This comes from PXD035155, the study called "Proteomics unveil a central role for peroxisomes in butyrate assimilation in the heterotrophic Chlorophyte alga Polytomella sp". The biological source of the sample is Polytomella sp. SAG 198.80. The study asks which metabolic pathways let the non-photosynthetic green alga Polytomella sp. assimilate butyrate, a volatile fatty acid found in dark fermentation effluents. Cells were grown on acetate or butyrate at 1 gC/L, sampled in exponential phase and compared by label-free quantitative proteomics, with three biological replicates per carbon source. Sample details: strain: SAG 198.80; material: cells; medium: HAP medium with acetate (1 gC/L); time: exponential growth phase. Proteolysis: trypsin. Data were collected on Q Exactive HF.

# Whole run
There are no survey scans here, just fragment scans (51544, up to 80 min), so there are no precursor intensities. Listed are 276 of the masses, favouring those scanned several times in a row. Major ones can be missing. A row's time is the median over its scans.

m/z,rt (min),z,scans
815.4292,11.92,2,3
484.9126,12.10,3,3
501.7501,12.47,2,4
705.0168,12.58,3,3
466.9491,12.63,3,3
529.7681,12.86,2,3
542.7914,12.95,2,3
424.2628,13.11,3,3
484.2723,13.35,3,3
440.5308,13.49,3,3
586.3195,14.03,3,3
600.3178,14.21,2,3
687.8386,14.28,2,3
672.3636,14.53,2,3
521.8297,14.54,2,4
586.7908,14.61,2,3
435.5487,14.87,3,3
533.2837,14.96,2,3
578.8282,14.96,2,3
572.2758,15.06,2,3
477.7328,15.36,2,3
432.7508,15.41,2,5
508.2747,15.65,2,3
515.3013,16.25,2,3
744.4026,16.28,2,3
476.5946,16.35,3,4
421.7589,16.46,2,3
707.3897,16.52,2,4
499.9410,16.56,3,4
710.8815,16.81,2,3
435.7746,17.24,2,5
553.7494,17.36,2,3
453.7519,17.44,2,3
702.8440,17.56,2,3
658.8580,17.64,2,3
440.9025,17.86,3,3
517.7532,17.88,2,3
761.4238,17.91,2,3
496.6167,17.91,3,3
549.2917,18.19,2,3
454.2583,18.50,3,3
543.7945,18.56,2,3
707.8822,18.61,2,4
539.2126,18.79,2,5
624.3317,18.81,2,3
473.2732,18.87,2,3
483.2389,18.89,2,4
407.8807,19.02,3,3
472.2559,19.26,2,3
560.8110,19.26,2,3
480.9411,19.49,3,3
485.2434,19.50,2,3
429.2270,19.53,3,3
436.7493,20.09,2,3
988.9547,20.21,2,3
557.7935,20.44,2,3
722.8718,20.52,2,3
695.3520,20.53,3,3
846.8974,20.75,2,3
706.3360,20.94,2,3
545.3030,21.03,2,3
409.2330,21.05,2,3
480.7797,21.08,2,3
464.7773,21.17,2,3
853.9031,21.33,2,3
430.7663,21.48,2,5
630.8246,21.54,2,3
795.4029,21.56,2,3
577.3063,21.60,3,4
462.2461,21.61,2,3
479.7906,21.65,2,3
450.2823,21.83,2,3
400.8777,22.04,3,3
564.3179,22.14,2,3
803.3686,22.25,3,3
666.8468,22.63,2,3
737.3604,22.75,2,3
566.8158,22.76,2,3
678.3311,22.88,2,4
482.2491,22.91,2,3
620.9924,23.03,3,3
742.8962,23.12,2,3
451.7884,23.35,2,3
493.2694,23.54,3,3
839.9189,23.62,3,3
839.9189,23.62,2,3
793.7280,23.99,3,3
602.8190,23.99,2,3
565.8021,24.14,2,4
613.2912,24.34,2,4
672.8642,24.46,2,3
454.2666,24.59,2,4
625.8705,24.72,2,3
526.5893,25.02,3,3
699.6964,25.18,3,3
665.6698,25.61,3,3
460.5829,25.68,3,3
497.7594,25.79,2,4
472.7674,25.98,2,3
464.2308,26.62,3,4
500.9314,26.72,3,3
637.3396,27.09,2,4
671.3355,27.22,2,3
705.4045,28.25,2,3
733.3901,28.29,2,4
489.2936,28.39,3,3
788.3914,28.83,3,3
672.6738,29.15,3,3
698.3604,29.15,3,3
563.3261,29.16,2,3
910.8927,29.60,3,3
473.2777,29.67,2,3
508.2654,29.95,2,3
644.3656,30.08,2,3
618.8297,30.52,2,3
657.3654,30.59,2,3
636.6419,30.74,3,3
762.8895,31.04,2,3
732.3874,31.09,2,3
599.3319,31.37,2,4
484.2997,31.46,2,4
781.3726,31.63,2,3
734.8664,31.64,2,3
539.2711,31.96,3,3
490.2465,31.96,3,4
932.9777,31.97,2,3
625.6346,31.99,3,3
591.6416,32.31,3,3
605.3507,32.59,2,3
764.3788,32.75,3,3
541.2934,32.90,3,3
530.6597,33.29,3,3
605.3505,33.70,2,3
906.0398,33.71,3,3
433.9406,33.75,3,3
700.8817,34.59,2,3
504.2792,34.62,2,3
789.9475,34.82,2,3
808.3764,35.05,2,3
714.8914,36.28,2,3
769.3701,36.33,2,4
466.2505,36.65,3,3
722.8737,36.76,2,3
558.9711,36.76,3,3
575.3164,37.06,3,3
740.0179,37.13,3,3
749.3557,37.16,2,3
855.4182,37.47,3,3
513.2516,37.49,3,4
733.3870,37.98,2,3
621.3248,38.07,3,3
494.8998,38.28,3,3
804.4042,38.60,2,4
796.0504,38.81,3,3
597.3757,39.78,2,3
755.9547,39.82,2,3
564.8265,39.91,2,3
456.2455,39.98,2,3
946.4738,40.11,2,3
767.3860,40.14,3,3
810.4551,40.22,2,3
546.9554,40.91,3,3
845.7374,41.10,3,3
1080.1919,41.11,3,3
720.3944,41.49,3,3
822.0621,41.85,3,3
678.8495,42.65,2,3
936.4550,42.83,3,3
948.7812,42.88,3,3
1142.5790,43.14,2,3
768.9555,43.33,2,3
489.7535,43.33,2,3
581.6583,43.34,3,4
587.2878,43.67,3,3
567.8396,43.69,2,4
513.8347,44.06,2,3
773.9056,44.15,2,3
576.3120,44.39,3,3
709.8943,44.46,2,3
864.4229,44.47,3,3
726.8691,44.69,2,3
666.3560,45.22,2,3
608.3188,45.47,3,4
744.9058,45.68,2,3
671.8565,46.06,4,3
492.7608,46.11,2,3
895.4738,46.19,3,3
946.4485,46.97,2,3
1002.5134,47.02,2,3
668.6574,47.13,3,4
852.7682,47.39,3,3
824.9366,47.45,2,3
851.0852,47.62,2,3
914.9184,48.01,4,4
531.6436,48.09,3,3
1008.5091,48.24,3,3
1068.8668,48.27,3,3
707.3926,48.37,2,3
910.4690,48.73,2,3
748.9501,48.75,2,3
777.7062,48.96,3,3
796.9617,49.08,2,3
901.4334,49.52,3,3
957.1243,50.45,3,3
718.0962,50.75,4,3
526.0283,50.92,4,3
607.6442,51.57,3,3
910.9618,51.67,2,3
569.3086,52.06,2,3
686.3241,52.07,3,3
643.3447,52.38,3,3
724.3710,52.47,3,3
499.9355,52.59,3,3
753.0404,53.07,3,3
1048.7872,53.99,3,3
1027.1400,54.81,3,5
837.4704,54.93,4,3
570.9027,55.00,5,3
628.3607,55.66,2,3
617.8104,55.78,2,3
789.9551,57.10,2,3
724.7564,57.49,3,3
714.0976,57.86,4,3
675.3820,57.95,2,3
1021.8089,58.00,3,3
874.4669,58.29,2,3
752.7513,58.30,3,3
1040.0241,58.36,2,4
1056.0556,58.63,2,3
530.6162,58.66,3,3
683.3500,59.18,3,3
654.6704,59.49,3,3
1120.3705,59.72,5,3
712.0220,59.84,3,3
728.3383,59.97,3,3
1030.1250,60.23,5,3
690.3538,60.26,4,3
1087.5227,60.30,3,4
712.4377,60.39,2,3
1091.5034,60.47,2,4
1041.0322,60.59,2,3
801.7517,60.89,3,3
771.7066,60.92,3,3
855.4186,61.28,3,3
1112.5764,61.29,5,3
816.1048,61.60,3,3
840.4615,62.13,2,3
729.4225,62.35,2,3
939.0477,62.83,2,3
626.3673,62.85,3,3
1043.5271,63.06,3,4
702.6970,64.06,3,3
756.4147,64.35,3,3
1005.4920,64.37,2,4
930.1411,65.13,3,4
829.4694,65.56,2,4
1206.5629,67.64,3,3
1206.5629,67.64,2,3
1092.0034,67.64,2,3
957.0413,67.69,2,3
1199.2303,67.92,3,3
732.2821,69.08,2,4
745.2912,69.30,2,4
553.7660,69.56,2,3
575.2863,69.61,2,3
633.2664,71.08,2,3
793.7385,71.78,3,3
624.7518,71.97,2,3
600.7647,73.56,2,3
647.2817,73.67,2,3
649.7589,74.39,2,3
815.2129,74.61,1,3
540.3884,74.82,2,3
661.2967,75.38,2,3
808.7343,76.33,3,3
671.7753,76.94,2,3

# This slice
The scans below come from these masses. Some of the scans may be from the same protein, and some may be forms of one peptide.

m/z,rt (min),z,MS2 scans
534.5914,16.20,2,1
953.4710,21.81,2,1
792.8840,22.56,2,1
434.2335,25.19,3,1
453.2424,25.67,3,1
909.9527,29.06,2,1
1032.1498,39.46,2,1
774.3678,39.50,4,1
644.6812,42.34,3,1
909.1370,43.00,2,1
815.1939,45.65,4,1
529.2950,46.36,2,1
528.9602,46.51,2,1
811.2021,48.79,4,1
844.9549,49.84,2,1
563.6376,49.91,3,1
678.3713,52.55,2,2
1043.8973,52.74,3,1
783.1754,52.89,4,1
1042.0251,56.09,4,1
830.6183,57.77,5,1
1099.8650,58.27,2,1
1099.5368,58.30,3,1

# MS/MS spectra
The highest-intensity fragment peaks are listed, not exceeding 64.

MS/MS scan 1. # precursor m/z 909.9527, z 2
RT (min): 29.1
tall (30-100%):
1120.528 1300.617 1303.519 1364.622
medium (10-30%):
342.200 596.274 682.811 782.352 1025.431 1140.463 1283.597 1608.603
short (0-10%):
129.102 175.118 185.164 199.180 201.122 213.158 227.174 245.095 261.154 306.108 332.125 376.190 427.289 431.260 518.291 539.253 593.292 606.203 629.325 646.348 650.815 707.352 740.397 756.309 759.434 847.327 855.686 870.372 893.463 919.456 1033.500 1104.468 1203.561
Ranked matches:
* LIDIPM(+15.99)SNC(+57.02)IQSGINK (99%)
Peak identities:
y2	261.154
y4	431.260
y5	518.291
y6	646.348
y7	759.434
y8	919.456
y9	1033.500
y10	1120.528
y12	1364.622
y12^2	682.811
b2	227.174
b3	342.200
y1-H2O	129.102
y6-NH3	629.325
y12-CH4SO	1300.617
y12-CH4SO^2	650.815
b11-H2O	1283.597
a2	199.180
internal PM(+15.99)S	332.125

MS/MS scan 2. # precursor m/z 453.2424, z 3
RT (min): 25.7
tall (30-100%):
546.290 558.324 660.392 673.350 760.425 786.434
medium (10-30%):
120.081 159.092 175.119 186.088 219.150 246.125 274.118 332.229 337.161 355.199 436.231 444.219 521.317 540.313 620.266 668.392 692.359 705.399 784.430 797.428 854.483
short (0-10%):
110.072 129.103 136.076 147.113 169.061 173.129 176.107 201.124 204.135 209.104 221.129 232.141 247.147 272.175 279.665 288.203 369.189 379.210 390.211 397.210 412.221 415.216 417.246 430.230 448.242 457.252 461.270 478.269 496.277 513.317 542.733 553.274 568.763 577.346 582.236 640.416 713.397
Ranked matches:
* GQLSWLDPEKGK (99%)
Peak identities:
y1	147.113
y2	204.135
y3	332.229
y4	461.270
y5	558.324
y5^2	279.665
y6	673.350
y7	786.434
b2	186.088
y1-H2O	129.103
y5-H2O	540.313
b2-NH3	169.061
internal PEK	355.199
internal PEKG	412.221
Imm-W	159.092

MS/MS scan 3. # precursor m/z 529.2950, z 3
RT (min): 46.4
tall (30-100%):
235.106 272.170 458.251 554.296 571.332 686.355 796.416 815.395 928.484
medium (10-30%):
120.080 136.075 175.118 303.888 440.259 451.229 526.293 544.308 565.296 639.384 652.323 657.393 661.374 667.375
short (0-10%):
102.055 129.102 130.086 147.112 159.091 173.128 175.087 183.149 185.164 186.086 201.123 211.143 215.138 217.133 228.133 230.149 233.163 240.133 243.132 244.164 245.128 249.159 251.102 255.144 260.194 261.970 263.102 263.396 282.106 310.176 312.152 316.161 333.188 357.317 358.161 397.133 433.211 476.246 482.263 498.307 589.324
Ranked matches:
* TKVNTLLEDIWPR selected as M+1 (99%)
Peak identities:
y1	175.118
y2	272.170
y3	458.251
y4	571.332
y5	686.355
y6	815.395
y7	928.484
b2	230.149
b5	544.308
b6	657.393
y2-NH3	255.144
b5-H2O	526.293
b6-H2O	639.384
internal TL	215.138
internal LE	243.132
internal LED	358.161
Imm-E	102.055
Imm-W	159.091

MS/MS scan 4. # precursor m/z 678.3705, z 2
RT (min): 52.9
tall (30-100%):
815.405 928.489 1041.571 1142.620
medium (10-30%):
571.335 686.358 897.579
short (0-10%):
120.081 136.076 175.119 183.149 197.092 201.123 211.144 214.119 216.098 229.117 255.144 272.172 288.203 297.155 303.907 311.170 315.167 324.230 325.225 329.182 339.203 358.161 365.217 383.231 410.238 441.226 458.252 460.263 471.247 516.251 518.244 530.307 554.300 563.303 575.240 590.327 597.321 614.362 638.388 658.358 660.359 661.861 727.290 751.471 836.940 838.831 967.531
Ranked matches:
* VNTLLEDIWPR (99%)
Peak identities:
y1	175.119
y2	272.172
y3	458.252
y4	571.335
y5	686.358
y6	815.405
y7	928.489
y8	1041.571
y9	1142.620
b2	214.119
b3	315.167
y2-NH3	255.144
y3-NH3	441.226
y9-NH3^2	563.303
b2-NH3	197.092
b3-H2O	297.155
b4-H2O	410.238
internal DI-CO	201.123
internal NT	216.098
internal DI	229.117
internal NTL-H2O	311.170
internal NTL	329.182
internal LED	358.161
internal LLED	471.247

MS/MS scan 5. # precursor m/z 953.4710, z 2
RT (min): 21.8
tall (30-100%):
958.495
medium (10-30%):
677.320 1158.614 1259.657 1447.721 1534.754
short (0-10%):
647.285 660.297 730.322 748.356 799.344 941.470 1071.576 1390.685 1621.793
Ranked matches:
* AAAASSGMTSIPIAPSSGSSR (99%)
Peak identities:
y7	677.320
y8	748.356
y10	958.495
y11	1071.576
y12	1158.614
y13	1259.657
y14	1390.685
y15	1447.721
y16	1534.754
y17	1621.793
b8	647.285
y7-NH3	660.297
y10-NH3	941.470
b9-H2O	730.322

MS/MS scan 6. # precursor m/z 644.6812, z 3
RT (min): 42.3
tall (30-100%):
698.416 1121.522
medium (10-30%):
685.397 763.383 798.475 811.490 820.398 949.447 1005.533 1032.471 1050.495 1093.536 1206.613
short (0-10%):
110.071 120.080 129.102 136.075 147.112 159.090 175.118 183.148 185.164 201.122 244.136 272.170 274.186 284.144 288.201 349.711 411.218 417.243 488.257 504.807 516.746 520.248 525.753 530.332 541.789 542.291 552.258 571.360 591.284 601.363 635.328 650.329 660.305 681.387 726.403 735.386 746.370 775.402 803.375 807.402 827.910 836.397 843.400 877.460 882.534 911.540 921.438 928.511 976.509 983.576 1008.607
Ranked matches:
* SRPFFQGETALPALELR (99%)
Peak identities:
y1	175.118
y2	288.201
y3	417.243
y4	530.332
y5	601.363
y6	698.416
y6^2	349.711
y7	811.490
y8	882.534
y9	983.576
b2	244.136
b4	488.257
b5	635.328
b6	763.383
b7	820.398
b8	949.447
b9	1050.495
b9^2	525.753
b10	1121.522
y6-NH3	681.387
b7-NH3	803.375
b9-H2O	1032.471
b9-H2O^2	516.746
b10-H2O^2	552.258
a6	735.386
a10	1093.536
internal PALE	411.218
Imm-F	120.080

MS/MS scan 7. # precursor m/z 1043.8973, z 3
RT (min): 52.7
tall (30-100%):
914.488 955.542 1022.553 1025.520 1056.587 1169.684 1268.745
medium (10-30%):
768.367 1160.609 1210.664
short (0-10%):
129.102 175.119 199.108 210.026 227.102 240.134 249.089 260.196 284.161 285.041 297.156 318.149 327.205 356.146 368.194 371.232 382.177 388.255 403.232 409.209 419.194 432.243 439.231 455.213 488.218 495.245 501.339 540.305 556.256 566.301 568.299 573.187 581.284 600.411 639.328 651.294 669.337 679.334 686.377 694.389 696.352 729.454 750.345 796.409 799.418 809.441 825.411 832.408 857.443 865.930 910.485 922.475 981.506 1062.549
Ranked matches:
* GIM(+15.99)TSYVEKPTPAQAASLVLTPEEVLQLK (90%)
Peak identities:
y2	260.196
y3	388.255
y4	501.339
y5	600.411
y6	729.454
y8	955.542
y9	1056.587
y10	1169.684
y11	1268.745
b3	318.149
b4	419.194
b7	768.367
b13^2	696.352
y1-H2O	129.102
y3-NH3	371.232
b5-H2O	488.218
b7-H2O	750.345
b17-H2O^2	865.930
b18-H2O^2	922.475
internal PT	199.108
internal PE	227.102
internal M(+15.99)T	249.089
internal PAQ	297.156
internal KPT	327.205
internal PEE	356.146
internal PAQA	368.194
internal PAQAA	439.231
internal PEEV	455.213
internal PEEVL	568.299

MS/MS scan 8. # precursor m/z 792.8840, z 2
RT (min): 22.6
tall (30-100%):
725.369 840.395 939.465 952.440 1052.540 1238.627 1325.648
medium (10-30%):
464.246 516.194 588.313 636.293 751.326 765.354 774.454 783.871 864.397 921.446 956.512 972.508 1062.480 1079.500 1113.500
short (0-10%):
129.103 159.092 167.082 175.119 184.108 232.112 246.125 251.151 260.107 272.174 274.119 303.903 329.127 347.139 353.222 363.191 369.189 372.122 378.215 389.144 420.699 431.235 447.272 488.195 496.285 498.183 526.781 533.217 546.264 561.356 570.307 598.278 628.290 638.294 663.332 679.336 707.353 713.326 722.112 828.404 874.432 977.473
Ranked matches:
* QMSWLVDHTTNPR (99%)
Peak identities:
y1	175.119
y2	272.174
y5	588.313
y6	725.369
y6^2	363.191
y7	840.395
y7^2	420.699
y8	939.465
y9	1052.540
y9^2	526.781
y10	1238.627
y11	1325.648
y11^2	663.332
b2	260.107
b3	347.139
b4	533.217
y3-NH3	369.189
y5-H2O	570.307
y6-H2O	707.353
y8-H2O	921.446
b3-H2O	329.127
b4-NH3	516.194
b5-H2O	628.290
a2	232.112
prec-H2O^2	783.871
internal SW-CO	246.125
internal SW	274.119
Imm-W	159.092

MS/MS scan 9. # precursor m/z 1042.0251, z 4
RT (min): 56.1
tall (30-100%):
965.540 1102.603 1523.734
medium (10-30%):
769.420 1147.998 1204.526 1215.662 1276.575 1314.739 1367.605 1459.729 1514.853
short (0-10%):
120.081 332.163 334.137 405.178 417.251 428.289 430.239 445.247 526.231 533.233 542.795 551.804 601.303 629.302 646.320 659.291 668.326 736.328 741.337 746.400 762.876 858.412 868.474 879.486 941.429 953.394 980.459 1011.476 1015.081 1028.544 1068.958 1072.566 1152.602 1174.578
Ranked matches:
* ADFAQLVM(+15.99)DYNRHESEVDSALSGVTVVLHPVPLESAPR (90%)
Peak identities:
y4	430.239
y7	769.420
y8	868.474
y9	965.540
y10	1102.603
y10^2	551.804
y11	1215.662
y12	1314.739
y14	1514.853
y17^2	879.486
y20^2	1015.081
b3	334.137
b4	405.178
b5	533.233
b6	646.320
b18^2	1068.958
b20^2	1147.998
b21^2	1204.526
b23^2	1276.575
y10-H2O^2	542.795
b6-NH3	629.302
b16-NH3^2	953.394
b25-H2O^2	1367.605
b28-NH3^2	1523.734
Imm-F	120.081

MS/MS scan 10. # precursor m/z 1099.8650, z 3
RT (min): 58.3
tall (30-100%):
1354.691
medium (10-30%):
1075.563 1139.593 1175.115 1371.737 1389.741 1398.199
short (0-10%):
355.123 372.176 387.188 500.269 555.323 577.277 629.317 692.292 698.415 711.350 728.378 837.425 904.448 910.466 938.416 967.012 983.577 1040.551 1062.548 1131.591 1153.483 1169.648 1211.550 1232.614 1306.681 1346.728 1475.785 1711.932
Ranked matches:
* EENESPFDAQAFSRPFFQGETALPALELR selected as M+1 (90%)
Peak identities:
y6	698.415
y9	983.577
y11	1169.648
y19^2	1075.563
y20^2	1139.593
y21^2	1175.115
y22^2	1232.614
y24^2	1354.691
y25^2	1398.199
b3-H2O	355.123

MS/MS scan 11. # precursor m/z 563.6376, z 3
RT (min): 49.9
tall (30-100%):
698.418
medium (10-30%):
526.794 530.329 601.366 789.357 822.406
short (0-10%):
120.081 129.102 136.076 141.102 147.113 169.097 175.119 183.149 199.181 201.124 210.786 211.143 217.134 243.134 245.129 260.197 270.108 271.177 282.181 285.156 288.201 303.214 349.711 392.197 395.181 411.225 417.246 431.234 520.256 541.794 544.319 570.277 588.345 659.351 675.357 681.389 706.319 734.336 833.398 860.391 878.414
Against scan 6, this peptide measures about 243.13 Da lighter. The peaks in common include scan 6's y1, y2, y3, y4, y5, y6 and y6^2. Moved by the same mass: scan 6's b4 to 245.129 (b2 here), b5 to 392.197 (b3 here), b6 to 520.256 (b4 here), b8 to 706.319 (b6 here).
Ranked matches:
* PFFQGETALPALELR (99%)
Peak identities:
y1	175.119
y2	288.201
y3	417.246
y4	530.329
y5	601.366
y6	698.418
y6^2	349.711
b2	245.129
b3	392.197
b4	520.256
b6	706.319
y2-NH3	271.177
y6-NH3	681.389
b7-H2O	789.357
b8-H2O	860.391
a2	217.134
internal PA-CO	141.102
internal PA	169.097
internal LP-CO	183.149
internal LP	211.143
internal LE	243.134
internal ALP	282.181
internal PALE	411.225
Imm-F	120.081

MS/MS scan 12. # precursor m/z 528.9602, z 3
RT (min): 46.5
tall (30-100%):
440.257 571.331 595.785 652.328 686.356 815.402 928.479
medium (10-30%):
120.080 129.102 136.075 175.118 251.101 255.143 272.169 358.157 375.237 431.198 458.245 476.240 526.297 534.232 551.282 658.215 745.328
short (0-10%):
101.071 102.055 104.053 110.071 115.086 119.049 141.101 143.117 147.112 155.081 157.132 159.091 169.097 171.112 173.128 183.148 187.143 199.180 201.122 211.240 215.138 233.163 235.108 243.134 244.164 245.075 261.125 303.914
Against scan 4, this peptide measures about 229.13 Da heavier. Recurring here: that scan's y1, y2, y3, y4, y5, y6 and y7.
Ranked matches:
* TKVNTLLEDIWPR (98%)
Peak identities:
y1	175.118
y2	272.169
y3	458.245
y4	571.331
y5	686.356
y6	815.402
y7	928.479
y2-NH3	255.143
b5-H2O	526.297
internal TL-CO	187.143
internal TL	215.138
internal LE	243.134
internal ED	245.075
internal LED	358.157
Imm-E	102.055
Imm-W	159.091

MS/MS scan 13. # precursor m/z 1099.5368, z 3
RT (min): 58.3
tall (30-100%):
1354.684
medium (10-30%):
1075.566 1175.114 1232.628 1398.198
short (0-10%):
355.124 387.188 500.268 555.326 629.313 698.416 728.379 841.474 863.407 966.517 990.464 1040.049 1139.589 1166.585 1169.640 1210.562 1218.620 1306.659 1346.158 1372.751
Ranked matches:
* EENESPFDAQAFSRPFFQGETALPALELR (90%)
Peak identities:
y6	698.416
y11	1169.640
y17^2	966.517
y18^2	1040.049
y19^2	1075.566
y20^2	1139.589
y21^2	1175.114
y22^2	1232.628
y24^2	1354.684
y25^2	1398.198
y24-NH3^2	1346.158
b3-H2O	355.124

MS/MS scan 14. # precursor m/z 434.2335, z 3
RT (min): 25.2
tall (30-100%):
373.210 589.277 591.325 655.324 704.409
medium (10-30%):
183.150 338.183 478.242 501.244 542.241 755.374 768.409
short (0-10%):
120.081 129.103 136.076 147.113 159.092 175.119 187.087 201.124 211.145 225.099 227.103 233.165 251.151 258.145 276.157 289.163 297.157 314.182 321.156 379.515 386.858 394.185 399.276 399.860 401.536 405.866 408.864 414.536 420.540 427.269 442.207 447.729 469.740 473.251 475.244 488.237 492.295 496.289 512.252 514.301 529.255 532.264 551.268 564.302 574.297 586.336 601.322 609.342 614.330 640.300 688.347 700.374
Ranked matches:
* KGQLSWLDPEK (99%)
Peak identities:
y1	147.113
y2	276.157
y3	373.210
y4	488.237
y5	601.322
b3	314.182
b4	427.269
b5	514.301
b6	700.374
y1-H2O	129.103
y2-H2O	258.145
b3-NH3	297.157
b5-H2O	496.289
a4	399.276
Imm-W	159.092

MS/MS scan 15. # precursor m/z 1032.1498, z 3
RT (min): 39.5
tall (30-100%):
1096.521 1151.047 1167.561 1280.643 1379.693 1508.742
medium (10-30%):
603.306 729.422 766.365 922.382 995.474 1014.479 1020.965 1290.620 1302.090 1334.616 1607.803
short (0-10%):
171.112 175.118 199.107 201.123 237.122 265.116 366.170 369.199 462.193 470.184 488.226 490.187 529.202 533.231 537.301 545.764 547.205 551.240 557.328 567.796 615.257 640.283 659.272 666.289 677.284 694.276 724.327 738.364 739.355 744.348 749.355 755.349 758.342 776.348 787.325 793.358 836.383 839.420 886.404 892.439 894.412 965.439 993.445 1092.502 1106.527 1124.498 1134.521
Ranked matches:
* TYTNAGSVPYGGDGFVEVLATTQYPHGHR (99%)
Peak identities:
y1	175.118
y3	369.199
y5	603.306
y6	766.365
y7	894.412
y8	995.474
y9	1096.521
y10	1167.561
y11	1280.643
y12	1379.693
y13	1508.742
y14	1607.803
y21^2	1151.047
b2	265.116
b3	366.170
b5	551.240
y6-NH3	749.355
b4-H2O	462.193
b5-H2O	533.231
b7-H2O	677.284
b8-H2O	776.348
a2	237.122
internal PYGGD	490.187

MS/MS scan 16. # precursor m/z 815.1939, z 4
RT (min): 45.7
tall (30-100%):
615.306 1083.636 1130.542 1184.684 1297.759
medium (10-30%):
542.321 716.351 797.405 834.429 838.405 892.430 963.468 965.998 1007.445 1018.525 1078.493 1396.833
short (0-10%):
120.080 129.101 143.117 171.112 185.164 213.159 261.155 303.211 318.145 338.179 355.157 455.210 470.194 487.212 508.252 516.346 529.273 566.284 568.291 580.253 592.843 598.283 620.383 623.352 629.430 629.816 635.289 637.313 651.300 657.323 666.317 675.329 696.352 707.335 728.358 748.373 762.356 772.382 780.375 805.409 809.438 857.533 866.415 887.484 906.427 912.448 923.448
Compared with scan 7, this peptide measures about 128.08 Da heavier. Shared peaks include that scan's b3 and b13^2. Moved by the same mass: that scan's y4 to 629.430 (y5 here), y6 to 857.533 (y7 here), y8 to 1083.636 (y9 here), y9 to 1184.684 (y10 here), y10 to 1297.759 (y11 here).
Ranked matches:
* GIM(+15.99)TSYVEKPTPAQAASLVLTPEEVLQLKK (90%)
Peak identities:
y4	516.346
y5	629.430
y7	857.533
y9	1083.636
y9^2	542.321
y10	1184.684
y10^2	592.843
y11	1297.759
y12	1396.833
b2	171.112
b3	318.145
b13^2	696.352
y1-H2O	129.101
b17-NH3^2	866.415
a2	143.117
internal PEEV	455.210
internal PEEVL	568.291

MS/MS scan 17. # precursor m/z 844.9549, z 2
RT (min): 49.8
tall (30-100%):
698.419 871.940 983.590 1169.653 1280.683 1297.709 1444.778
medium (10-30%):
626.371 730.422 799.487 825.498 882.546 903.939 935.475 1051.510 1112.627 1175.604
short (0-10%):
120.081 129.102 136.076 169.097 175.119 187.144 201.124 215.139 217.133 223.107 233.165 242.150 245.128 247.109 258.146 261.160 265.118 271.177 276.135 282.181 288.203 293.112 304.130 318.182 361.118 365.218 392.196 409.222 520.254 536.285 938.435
Same neutral mass as scan 11, in a different charge state and at about the same time. Recurring here: that scan's b2, b3, b4, y1, y2 and y6.
Ranked matches:
* PFFQGETALPALELR (99%)
Peak identities:
y1	175.119
y2	288.203
y6	698.419
y8	882.546
y9	983.590
y10	1112.627
y11	1169.653
y12	1297.709
y13	1444.778
b2	245.128
b3	392.196
b4	520.254
y2-NH3	271.177
y12-NH3	1280.683
a2	217.133
internal PA	169.097
internal FQ	276.135
internal ALP	282.181
Imm-F	120.081

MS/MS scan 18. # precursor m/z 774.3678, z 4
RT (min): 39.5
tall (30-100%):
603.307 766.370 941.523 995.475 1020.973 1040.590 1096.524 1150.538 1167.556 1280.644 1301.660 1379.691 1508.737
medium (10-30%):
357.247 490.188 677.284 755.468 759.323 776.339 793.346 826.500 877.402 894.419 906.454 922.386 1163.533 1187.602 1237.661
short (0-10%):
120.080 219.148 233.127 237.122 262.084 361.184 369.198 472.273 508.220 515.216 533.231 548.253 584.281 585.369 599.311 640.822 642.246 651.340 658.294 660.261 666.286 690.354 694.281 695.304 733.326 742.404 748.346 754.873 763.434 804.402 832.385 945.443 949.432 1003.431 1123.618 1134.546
The same neutral mass as scan 15, at another charge and at about the same time. Shared peaks include scan 15's y6, y7, y8, y9, y10, y11, y12 and y13.
Ranked matches:
* TYTNAGSVPYGGDGFVEVLATTQYPHGHR (90%)
Peak identities:
y3	369.198
y5	603.307
y6	766.370
y7	894.419
y8	995.475
y9	1096.524
y10	1167.556
y10^2	584.281
y11	1280.644
y11^2	640.822
y12	1379.691
y12^2	690.354
y13	1508.737
y13^2	754.873
y14^2	804.402
y16^2	906.454
y19^2	1020.973
b7	695.304
y7-NH3	877.402
b5-H2O	533.231
b7-H2O	677.284
b8-H2O	776.339
b12-H2O	1150.538
a2	237.122
internal PYGGD	490.188
Imm-F	120.080

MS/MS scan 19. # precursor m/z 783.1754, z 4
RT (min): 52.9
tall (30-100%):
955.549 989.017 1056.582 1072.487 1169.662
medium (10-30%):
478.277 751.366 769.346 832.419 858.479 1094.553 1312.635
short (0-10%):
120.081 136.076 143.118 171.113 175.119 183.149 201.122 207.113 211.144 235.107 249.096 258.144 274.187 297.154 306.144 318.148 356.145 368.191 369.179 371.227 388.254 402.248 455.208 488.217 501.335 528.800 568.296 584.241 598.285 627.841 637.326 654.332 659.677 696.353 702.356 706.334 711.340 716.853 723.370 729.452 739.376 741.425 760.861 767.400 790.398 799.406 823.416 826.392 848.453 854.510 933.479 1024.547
Same neutral mass as scan 7, in a different charge state and at about the same time. Recurring here: that scan's b3, b13^2, y3, y4, y6, y8, y9 and y10.
Ranked matches:
* GIM(+15.99)TSYVEKPTPAQAASLVLTPEEVLQLK (90%)
Peak identities:
y3	388.254
y4	501.335
y6	729.452
y7	858.479
y8	955.549
y8^2	478.277
y9	1056.582
y9^2	528.800
y10	1169.662
b2	171.113
b3	318.148
b13^2	696.353
y3-NH3	371.227
b5-H2O	488.217
b14-H2O^2	751.366
a2	143.118
internal SL	201.122
internal EK	258.144
internal PAQ	297.154
internal PEE	356.145
internal PAQA	368.191
internal PEEVL	568.296
Imm-Y	136.076

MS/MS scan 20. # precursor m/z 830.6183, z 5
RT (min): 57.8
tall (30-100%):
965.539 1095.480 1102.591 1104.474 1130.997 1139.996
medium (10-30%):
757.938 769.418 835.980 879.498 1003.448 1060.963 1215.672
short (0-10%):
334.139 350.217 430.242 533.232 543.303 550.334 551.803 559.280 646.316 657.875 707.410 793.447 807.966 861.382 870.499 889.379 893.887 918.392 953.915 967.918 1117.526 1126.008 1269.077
Against scan 9, this peptide measures about 16.02 Da lighter. Shared peaks include that scan's b6, y4, y7, y9, y10, y10^2, y11 and y17^2. Shifted by that mass, divided by the ion's charge: that scan's b18^2 to 1060.963, b20^2 to 1139.996.
Ranked matches:
* ADFAQLVMDYNRHESEVDSALSGVTVVLHPVPLESAPR (99%)
Peak identities:
y4	430.242
y5	559.280
y7	769.418
y9	965.539
y10	1102.591
y10^2	551.803
y11	1215.672
y12^2	657.875
y13^2	707.410
y14^2	757.938
y16^2	835.980
y17^2	879.498
b3	334.139
b5	533.232
b6	646.316
b15^2	889.379
b16^2	953.915
b17^2	1003.448
b18^2	1060.963
b19^2	1104.474
b20^2	1139.996
y17-H2O^2	870.499
b19-H2O^2	1095.480
b20-H2O^2	1130.997
internal VLH	350.217

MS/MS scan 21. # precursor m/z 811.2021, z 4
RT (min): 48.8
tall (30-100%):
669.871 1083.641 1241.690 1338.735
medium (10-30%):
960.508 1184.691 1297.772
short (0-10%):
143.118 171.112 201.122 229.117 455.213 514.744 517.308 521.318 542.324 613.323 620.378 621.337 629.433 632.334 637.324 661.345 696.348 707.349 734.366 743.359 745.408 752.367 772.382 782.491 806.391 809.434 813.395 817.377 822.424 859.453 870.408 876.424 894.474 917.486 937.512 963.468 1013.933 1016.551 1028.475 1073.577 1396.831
Relative to scan 16, this peptide measures about 15.97 Da lighter. The peaks in common include that scan's b2, y5, y9, y9^2, y10, y11 and y12.
Ranked matches:
* GIMTSYVEKPTPAQAASLVLTPEEVLQLKK (60%)
Peak identities:
y5	629.433
y9	1083.641
y9^2	542.324
y10	1184.691
y11	1297.772
y12	1396.831
b2	171.112
b7	752.367
a2	143.118
internal PEEV	455.213

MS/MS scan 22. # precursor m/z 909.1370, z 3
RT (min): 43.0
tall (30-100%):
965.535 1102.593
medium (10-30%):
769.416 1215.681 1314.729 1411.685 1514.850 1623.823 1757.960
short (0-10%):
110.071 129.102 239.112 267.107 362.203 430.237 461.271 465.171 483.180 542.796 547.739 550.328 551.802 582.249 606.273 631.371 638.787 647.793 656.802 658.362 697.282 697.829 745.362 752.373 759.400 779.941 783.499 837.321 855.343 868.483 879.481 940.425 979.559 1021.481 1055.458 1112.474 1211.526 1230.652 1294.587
Relative to scan 20, the neutral mass is about 1423.67 Da lighter. The peaks in common include scan 20's y4, y7, y9, y10, y10^2 and y11.
Ranked matches:
* HESEVDSALSGVTVVLHPVPLESAPR (99%)
Peak identities:
y4	430.237
y7	769.416
y8	868.483
y9	965.535
y10	1102.593
y10^2	551.802
y11	1215.681
y12	1314.729
y14	1514.850
y17	1757.960
b2	267.107
b4	483.180
b5	582.249
b6	697.282
b8	855.343
b10	1055.458
b11	1112.474
b12^2	606.273
b13^2	656.802
b16	1623.823
y10-H2O^2	542.796
b4-H2O	465.171
b8-H2O	837.321
b11-H2O^2	547.739
b13-H2O	1294.587
b13-H2O^2	647.793
a2	239.112
Imm-H	110.071

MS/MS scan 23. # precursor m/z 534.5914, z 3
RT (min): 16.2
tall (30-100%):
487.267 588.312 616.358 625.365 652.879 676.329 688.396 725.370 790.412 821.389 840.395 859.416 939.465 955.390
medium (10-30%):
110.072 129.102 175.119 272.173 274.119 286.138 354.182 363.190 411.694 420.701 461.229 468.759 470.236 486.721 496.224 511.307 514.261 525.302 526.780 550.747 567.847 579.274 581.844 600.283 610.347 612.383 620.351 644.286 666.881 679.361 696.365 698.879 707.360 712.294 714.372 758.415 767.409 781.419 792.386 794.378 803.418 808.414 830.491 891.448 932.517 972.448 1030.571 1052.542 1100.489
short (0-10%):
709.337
Ranked matches:
* QM(+15.99)SWLVDHTTNPR selected as M+1 (75%)
* QMSW(+15.99)LVDHTTNPR selected as M+1 (25%)
These differ only in where the modification sits.
Peak identities (top candidate):
y1	175.119
y2	272.173
y4	487.267
y5	588.312
y6	725.370
y6^2	363.190
y7	840.395
y7^2	420.701
y8	939.465
y8^2	470.236
y9	1052.542
y9^2	526.780
y6-H2O	707.360
y6-H2O^2	354.182
y7-H2O^2	411.694
y8-H2O^2	461.229
b5-H2O	644.286
Imm-H	110.072

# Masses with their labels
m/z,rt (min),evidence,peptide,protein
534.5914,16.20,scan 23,QM(+15.99)SWLVDHTTNPR selected as M+1 (site uncertain),glucose-1-phosphate adenylyltransferase (A0A6U0V060)
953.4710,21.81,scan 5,AAAASSGMTSIPIAPSSGSSR,glucose-1-phosphate adenylyltransferase (A0A6U0V060)
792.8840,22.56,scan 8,QMSWLVDHTTNPR,glucose-1-phosphate adenylyltransferase (A0A6U0V060)
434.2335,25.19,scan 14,KGQLSWLDPEK,glucose-1-phosphate adenylyltransferase (A0A6U0V060)
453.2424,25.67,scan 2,GQLSWLDPEKGK,glucose-1-phosphate adenylyltransferase (A0A6U0V060)
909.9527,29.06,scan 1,LIDIPM(+15.99)SNC(+57.02)IQSGINK,glucose-1-phosphate adenylyltransferase (A0A6U0V060)
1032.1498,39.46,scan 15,TYTNAGSVPYGGDGFVEVLATTQYPHGHR,glucose-1-phosphate adenylyltransferase (A0A6U0V060)
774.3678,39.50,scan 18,TYTNAGSVPYGGDGFVEVLATTQYPHGHR,glucose-1-phosphate adenylyltransferase (A0A6U0V060)
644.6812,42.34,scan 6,SRPFFQGETALPALELR,glucose-1-phosphate adenylyltransferase (A0A6U0V060)
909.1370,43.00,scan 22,HESEVDSALSGVTVVLHPVPLESAPR,glucose-1-phosphate adenylyltransferase (A0A6U0V060)
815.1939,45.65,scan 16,GIM(+15.99)TSYVEKPTPAQAASLVLTPEEVLQLKK,glucose-1-phosphate adenylyltransferase (A0A6U0V060)
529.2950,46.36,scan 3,TKVNTLLEDIWPR selected as M+1,glucose-1-phosphate adenylyltransferase (A0A6U0V060)
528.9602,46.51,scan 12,TKVNTLLEDIWPR,glucose-1-phosphate adenylyltransferase (A0A6U0V060)
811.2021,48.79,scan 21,GIMTSYVEKPTPAQAASLVLTPEEVLQLKK (uncertain),"glucose-1-phosphate adenylyltransferase (A0A6U0V060), if the peptide is right"
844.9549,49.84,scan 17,PFFQGETALPALELR,glucose-1-phosphate adenylyltransferase (A0A6U0V060)
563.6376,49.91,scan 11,PFFQGETALPALELR,glucose-1-phosphate adenylyltransferase (A0A6U0V060)
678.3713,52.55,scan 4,VNTLLEDIWPR,glucose-1-phosphate adenylyltransferase (A0A6U0V060)
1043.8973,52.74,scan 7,GIM(+15.99)TSYVEKPTPAQAASLVLTPEEVLQLK,glucose-1-phosphate adenylyltransferase (A0A6U0V060)
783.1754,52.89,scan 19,GIM(+15.99)TSYVEKPTPAQAASLVLTPEEVLQLK,glucose-1-phosphate adenylyltransferase (A0A6U0V060)
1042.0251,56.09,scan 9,ADFAQLVM(+15.99)DYNRHESEVDSALSGVTVVLHPVPLESAPR,glucose-1-phosphate adenylyltransferase (A0A6U0V060)
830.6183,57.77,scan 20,ADFAQLVMDYNRHESEVDSALSGVTVVLHPVPLESAPR,glucose-1-phosphate adenylyltransferase (A0A6U0V060)
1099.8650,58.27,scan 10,EENESPFDAQAFSRPFFQGETALPALELR selected as M+1,glucose-1-phosphate adenylyltransferase (A0A6U0V060)
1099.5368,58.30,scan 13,EENESPFDAQAFSRPFFQGETALPALELR,glucose-1-phosphate adenylyltransferase (A0A6U0V060)

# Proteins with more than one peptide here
- Scans 1, 2, 3, 4, 5, 6, 7, 8, 9, 10, 11, 12, 13, 14, 15, 16, 17, 18, 19, 20, 22 and 23: 15 peptides of glucose-1-phosphate adenylyltransferase (PPAR00522_LOCUS6179, A0A6U0V060, Polytomella parva). These scans cover residues 47-67, 69-81, 118-133, 152-180, 191-203, 221-258, 268-297, 301-313 and 386-414 of its 545 residues. Scan 21 may belong here too.